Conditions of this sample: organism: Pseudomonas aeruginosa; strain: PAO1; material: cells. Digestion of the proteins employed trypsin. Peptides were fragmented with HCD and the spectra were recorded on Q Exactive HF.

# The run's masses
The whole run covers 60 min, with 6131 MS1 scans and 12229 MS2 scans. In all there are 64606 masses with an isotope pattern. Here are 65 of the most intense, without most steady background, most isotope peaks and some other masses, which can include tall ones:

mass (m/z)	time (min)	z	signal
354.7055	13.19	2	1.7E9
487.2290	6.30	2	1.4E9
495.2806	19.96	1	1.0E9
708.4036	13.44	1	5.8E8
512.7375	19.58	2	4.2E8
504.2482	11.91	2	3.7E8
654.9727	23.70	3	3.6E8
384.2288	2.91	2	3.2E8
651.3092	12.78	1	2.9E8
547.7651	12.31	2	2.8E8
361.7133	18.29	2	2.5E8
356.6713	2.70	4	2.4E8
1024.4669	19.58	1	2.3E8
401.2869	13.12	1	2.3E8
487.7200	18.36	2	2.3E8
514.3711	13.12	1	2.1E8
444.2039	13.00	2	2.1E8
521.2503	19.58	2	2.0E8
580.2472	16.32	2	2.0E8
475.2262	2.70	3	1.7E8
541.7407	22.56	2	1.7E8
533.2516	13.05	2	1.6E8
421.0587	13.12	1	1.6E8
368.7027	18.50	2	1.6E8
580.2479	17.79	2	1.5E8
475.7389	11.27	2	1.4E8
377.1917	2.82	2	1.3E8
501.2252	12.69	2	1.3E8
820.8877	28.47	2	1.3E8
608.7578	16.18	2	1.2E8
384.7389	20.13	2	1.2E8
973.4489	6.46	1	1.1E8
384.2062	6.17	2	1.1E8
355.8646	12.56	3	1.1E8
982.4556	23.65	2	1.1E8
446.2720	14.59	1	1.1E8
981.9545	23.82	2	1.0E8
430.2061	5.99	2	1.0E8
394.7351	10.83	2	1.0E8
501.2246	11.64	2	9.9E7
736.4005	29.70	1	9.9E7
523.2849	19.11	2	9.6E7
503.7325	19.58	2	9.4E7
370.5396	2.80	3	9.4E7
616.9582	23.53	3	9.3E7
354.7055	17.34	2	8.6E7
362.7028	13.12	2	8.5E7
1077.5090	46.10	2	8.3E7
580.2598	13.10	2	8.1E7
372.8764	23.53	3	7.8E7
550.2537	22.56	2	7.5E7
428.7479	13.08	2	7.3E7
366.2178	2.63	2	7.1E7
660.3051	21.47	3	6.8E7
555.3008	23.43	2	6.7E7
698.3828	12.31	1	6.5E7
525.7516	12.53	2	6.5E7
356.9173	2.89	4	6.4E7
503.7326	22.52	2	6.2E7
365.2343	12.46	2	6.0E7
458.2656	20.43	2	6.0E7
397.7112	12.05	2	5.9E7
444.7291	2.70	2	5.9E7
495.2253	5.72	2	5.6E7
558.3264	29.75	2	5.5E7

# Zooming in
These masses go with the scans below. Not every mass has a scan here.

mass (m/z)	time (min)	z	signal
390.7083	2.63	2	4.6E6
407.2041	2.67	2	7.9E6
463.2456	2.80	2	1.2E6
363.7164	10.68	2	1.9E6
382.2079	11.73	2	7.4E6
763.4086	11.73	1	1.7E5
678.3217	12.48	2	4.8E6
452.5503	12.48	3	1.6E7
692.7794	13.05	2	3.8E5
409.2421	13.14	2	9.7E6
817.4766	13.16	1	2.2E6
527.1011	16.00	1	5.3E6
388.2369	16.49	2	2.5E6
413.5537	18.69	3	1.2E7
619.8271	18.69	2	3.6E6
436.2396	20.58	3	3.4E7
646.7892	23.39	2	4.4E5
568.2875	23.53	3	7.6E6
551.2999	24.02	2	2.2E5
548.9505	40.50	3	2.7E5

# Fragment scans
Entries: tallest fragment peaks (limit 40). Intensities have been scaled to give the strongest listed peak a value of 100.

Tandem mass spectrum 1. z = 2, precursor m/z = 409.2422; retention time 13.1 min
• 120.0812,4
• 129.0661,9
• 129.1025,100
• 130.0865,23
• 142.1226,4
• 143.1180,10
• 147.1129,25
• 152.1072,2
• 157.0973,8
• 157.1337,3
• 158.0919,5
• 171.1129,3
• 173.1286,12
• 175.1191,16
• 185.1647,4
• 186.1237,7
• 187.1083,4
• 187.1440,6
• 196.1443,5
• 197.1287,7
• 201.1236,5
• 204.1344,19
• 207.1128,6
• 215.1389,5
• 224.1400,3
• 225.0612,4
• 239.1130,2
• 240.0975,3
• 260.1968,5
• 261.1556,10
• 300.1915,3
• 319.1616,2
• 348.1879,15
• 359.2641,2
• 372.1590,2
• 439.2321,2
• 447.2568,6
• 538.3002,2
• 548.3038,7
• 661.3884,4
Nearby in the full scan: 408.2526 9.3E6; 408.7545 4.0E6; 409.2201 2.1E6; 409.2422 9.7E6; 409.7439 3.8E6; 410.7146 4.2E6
Candidate sequences:
#1 GVLTVSGGK 99%
Peaks accounted for: 129.1025 is a2, 130.0865 is y1-NH3, 147.1129 is y1, 157.0973 is b2, 173.1286 is internal TV-CO, 186.1237 is y2-H2O, 187.1083 is y2-NH3, 187.1440 is internal LT-CO, 197.1287 is internal LT-H2O, 201.1236 is internal TV, 204.1344 is y2, 215.1389 is internal LT, 261.1556 is y3, 348.1879 is y4, 447.2568 is y5, 548.3038 is y6, 661.3884 is y7

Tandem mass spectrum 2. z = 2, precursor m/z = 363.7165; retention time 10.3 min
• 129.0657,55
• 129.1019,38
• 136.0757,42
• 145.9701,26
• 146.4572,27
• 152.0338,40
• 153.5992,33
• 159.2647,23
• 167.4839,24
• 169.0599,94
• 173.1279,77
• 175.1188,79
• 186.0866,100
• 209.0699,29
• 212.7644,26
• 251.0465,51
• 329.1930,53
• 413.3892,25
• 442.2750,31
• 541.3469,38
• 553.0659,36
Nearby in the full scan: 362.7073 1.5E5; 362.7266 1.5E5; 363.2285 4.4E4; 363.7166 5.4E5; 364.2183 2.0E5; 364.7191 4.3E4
Candidate sequences:
#1 GQVLGPR 98%
Peaks accounted for: 169.0599 is b2-NH3, 175.1188 is y1, 186.0866 is b2, 329.1930 is y3, 442.2750 is y4, 541.3469 is y5

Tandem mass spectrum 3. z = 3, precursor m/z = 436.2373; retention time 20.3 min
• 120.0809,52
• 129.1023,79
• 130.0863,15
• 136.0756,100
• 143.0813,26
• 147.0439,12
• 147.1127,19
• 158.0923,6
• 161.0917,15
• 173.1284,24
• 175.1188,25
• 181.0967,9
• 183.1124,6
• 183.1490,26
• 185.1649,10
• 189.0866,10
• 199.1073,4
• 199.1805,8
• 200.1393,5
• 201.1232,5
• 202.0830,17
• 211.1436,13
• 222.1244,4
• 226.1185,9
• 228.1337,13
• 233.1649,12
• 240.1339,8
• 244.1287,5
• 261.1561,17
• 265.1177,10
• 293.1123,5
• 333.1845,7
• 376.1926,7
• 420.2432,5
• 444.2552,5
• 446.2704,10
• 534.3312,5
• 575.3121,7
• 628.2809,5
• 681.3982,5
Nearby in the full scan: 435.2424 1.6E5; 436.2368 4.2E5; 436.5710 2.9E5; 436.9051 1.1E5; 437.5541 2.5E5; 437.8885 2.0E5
Candidate sequences:
#1 YEKPTISNLNK 75%
Peaks accounted for: 129.1023 is y1-H2O, 130.0863 is y1-NH3, 136.0756 is imm Y, 147.1127 is y1, 244.1287 is y2-NH3, 261.1561 is y2, 265.1177 is a2, 293.1123 is b2, 575.3121 is y5

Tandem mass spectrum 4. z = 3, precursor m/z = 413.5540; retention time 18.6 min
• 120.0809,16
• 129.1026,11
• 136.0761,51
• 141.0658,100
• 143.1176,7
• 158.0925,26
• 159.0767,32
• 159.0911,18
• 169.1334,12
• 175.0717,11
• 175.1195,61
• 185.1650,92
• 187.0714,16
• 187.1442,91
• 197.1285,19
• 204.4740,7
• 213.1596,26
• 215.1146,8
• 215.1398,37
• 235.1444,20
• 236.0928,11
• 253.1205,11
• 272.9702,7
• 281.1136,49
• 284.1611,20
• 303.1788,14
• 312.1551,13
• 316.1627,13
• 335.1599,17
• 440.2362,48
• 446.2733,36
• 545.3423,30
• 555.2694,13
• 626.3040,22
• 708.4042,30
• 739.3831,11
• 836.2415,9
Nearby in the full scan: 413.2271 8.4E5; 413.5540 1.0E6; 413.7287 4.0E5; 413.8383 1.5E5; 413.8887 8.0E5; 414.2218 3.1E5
Candidate sequences:
#1 ADTLVIADHQR 99%
Peaks accounted for: 158.0925 is y1-NH3, 159.0767 is a2, 175.1195 is y1, 187.0714 is b2, 303.1788 is y2, 440.2362 is y3, 555.2694 is y4, 626.3040 is y5, 739.3831 is y6

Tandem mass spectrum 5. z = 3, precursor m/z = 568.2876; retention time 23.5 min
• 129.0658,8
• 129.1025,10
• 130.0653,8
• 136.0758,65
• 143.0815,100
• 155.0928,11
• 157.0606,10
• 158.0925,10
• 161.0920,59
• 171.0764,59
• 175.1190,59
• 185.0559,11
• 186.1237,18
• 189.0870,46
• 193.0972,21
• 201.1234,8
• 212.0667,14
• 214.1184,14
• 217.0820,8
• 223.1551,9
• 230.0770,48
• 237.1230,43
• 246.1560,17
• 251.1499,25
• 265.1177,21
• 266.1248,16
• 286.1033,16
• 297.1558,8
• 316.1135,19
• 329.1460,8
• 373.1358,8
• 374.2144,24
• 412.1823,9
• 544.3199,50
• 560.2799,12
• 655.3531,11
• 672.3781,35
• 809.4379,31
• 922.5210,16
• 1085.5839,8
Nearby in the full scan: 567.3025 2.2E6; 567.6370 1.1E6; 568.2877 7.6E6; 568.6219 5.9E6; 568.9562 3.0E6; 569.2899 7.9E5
Candidate sequences:
#1 STDNVTYLHQGIAQR 99%
Peaks accounted for: 136.0758 is imm Y, 158.0925 is y1-NH3, 161.0920 is a2, 171.0764 is b2-H2O, 175.1190 is y1, 186.1237 is internal NV-CO, 189.0870 is b2, 201.1234 is internal VT, 214.1184 is internal NV, 217.0820 is internal TD, 223.1551 is internal LH-CO, 230.0770 is internal DN, 237.1230 is internal TY-CO, 251.1499 is internal LH, 265.1177 is internal TY, 266.1248 is internal HQ, 286.1033 is b3-H2O, 329.1460 is internal DNV, 374.2144 is y3, 544.3199 is y5, 655.3531 is y6-NH3, 672.3781 is y6, 809.4379 is y7, 922.5210 is y8, 1085.5839 is y9

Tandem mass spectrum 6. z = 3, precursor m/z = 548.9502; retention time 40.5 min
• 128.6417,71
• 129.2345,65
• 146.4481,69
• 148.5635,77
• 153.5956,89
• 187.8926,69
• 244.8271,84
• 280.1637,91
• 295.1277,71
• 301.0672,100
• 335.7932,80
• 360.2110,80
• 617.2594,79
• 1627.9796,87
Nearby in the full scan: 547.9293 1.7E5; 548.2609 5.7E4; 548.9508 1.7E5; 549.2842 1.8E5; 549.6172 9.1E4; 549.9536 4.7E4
Candidate sequences:
#1 SDLSADINENLIVEL 35%
Peaks accounted for: 360.2110 is y3

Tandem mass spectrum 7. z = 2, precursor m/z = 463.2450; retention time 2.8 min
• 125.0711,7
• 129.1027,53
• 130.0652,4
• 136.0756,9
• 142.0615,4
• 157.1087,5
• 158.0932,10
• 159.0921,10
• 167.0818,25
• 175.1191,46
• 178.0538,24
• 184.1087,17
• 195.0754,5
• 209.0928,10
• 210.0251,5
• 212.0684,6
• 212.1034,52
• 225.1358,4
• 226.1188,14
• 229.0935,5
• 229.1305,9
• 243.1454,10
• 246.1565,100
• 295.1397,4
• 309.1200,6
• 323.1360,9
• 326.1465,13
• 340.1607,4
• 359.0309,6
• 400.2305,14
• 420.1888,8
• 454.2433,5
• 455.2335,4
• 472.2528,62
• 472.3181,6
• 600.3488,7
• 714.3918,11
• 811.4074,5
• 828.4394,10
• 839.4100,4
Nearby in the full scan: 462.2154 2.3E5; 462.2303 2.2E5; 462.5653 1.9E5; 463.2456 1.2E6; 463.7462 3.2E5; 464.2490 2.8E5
Candidate sequences:
#1 PNNKPEAR 99%
Peaks accounted for: 157.1087 is y1-H2O, 158.0932 is y1-NH3, 175.1191 is y1, 184.1087 is a2, 195.0754 is b2-NH3, 212.1034 is b2, 229.0935 is internal NN, 229.1305 is y2-NH3, 243.1454 is internal NK, 246.1565 is y2, 309.1200 is b3-NH3, 326.1465 is b3, 454.2433 is b4, 472.2528 is y4, 600.3488 is y5, 714.3918 is y6, 811.4074 is y7-NH3, 828.4394 is y7

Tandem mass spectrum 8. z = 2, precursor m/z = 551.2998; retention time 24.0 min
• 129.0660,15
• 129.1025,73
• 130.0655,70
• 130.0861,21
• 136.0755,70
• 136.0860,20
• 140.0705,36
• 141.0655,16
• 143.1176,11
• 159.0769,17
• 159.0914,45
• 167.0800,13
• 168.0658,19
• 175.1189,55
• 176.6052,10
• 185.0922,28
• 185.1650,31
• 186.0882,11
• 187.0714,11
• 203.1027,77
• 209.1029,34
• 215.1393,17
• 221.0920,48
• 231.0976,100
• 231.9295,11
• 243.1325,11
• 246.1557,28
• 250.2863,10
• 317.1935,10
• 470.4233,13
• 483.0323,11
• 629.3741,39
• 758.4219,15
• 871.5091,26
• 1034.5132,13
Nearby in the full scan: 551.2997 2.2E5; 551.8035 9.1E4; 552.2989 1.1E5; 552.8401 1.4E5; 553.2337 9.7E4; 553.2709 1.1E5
Candidate sequences:
#1 TELEGAALAAR 99%
Peaks accounted for: 175.1189 is y1, 203.1027 is a2, 231.0976 is b2, 246.1557 is y2, 317.1935 is y3, 629.3741 is y7, 758.4219 is y8

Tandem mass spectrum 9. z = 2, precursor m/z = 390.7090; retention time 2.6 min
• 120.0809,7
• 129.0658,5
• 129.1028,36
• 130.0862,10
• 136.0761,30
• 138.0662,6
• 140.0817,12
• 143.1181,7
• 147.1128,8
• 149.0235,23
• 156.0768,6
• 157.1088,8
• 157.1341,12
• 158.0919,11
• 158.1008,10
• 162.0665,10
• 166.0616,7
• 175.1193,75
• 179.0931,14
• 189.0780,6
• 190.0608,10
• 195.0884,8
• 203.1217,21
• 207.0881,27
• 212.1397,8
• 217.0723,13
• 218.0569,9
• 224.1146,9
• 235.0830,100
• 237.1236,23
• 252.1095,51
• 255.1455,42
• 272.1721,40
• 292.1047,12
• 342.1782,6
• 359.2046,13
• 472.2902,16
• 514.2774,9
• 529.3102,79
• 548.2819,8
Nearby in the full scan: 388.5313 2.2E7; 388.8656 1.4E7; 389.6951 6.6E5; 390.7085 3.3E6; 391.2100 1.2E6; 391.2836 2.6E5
Candidate sequences:
#1 NHGLSPR 95%
Peaks accounted for: 157.1088 is y1-H2O, 158.0919 is y1-NH3, 175.1193 is y1, 195.0884 is internal HG, 224.1146 is a2, 235.0830 is b2-NH3, 252.1095 is b2, 255.1455 is y2-NH3, 272.1721 is y2, 292.1047 is b3-NH3, 342.1782 is y3-NH3, 359.2046 is y3, 472.2902 is y4, 529.3102 is y5

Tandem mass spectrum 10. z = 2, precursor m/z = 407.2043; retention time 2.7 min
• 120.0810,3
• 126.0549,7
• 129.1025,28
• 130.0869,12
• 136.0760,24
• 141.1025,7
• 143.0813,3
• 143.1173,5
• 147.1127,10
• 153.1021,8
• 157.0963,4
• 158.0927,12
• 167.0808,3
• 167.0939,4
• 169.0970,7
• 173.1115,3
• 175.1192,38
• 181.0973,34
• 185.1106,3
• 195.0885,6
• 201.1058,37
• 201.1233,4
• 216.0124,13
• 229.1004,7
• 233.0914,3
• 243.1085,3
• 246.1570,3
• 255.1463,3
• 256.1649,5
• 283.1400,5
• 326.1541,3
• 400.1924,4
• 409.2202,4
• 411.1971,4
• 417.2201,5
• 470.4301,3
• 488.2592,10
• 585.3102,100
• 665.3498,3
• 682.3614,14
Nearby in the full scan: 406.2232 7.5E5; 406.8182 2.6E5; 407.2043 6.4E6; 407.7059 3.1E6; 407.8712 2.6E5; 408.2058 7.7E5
Candidate sequences:
#1 MPPANQR 95%
Peaks accounted for: 141.1025 is internal PA-CO, 158.0927 is y1-NH3, 169.0970 is internal PA, 175.1192 is y1, 201.1058 is a2, 229.1004 is b2, 243.1085 is internal NQ, 283.1400 is internal PAN, 326.1541 is b3, 400.1924 is y3-NH3, 411.1971 is internal PANQ, 417.2201 is y3, 488.2592 is y4, 585.3102 is y5, 682.3614 is y6

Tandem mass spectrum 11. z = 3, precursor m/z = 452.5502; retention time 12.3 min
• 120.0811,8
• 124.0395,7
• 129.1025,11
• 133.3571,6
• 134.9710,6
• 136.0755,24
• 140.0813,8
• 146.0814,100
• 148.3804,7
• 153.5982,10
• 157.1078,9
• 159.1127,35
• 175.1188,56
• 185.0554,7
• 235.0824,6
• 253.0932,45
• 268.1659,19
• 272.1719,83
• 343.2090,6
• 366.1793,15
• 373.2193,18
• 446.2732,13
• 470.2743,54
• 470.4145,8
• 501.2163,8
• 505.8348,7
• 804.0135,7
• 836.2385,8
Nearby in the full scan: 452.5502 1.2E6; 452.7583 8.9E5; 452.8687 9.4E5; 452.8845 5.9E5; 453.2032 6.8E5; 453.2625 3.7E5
Candidate sequences:
#1 DHISQTGM[+15.9949]PPTR 90%
Peaks accounted for: 157.1078 is y1-H2O, 175.1188 is y1, 235.0824 is b2-H2O, 253.0932 is b2, 366.1793 is b3, 373.2193 is y3, 470.2743 is y4

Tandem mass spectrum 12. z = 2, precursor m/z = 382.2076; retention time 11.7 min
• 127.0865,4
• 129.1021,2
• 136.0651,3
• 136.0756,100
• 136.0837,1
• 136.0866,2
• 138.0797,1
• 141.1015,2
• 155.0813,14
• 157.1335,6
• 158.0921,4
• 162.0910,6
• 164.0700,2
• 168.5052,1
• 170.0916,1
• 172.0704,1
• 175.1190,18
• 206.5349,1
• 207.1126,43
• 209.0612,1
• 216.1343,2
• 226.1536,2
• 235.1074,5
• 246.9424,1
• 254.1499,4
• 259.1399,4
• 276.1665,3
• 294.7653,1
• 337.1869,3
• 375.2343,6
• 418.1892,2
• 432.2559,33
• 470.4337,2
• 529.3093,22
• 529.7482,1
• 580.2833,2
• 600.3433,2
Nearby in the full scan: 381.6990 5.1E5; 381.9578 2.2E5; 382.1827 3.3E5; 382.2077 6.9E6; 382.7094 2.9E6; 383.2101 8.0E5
Candidate sequences:
#1 YAPGVTR 99%
Peaks accounted for: 127.0865 is internal PG-CO, 136.0756 is imm Y, 155.0813 is internal PG, 158.0921 is y1-NH3, 175.1190 is y1, 207.1126 is a2, 235.1074 is b2, 254.1499 is internal PGV, 259.1399 is y2-NH3, 276.1665 is y2, 375.2343 is y3, 432.2559 is y4, 529.3093 is y5, 600.3433 is y6

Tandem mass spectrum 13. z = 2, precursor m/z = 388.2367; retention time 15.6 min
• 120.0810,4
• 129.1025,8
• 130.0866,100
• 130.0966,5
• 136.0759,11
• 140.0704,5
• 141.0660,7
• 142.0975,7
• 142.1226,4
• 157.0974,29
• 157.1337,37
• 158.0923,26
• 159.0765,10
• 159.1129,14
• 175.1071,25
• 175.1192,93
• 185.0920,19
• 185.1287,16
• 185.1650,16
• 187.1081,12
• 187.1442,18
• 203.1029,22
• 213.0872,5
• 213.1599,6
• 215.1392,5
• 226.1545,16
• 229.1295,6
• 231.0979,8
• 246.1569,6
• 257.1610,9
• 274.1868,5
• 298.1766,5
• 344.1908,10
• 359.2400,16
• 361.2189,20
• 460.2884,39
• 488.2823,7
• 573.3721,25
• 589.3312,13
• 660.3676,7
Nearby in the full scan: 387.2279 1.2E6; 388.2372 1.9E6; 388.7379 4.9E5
Candidate sequences:
#1 TTIVSVR 90%
Peaks accounted for: 158.0923 is y1-NH3, 159.1129 is internal VS-CO, 175.1071 is a2, 175.1192 is y1, 185.0920 is b2-H2O, 185.1650 is internal IV-CO, 187.1081 is internal VS, 187.1442 is internal TI-CO, 203.1029 is b2, 213.1599 is internal IV, 215.1392 is internal TI, 257.1610 is y2-NH3, 274.1868 is y2, 298.1766 is b3-H2O, 344.1908 is y3-NH3, 361.2189 is y3, 460.2884 is y4, 573.3721 is y5

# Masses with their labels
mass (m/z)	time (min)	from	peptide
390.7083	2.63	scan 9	NHGLSPR
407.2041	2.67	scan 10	MPPANQR
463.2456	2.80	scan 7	PNNKPEAR
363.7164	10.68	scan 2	GQVLGPR
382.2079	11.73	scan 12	YAPGVTR
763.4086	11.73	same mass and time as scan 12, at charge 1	YAPGVTR
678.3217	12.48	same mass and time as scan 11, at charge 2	DHISQTGM[+15.9949]PPTR
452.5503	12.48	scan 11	DHISQTGM[+15.9949]PPTR
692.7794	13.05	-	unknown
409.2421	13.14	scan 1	GVLTVSGGK
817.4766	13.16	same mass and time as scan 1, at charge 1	GVLTVSGGK
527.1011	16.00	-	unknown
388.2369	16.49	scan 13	TTIVSVR
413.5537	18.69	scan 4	ADTLVIADHQR
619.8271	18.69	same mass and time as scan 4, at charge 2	ADTLVIADHQR
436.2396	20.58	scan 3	YEKPTISNLNK (uncertain)
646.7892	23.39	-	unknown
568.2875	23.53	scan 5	STDNVTYLHQGIAQR
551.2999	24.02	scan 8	TELEGAALAAR
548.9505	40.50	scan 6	SDLSADINENLIVEL (only a guess)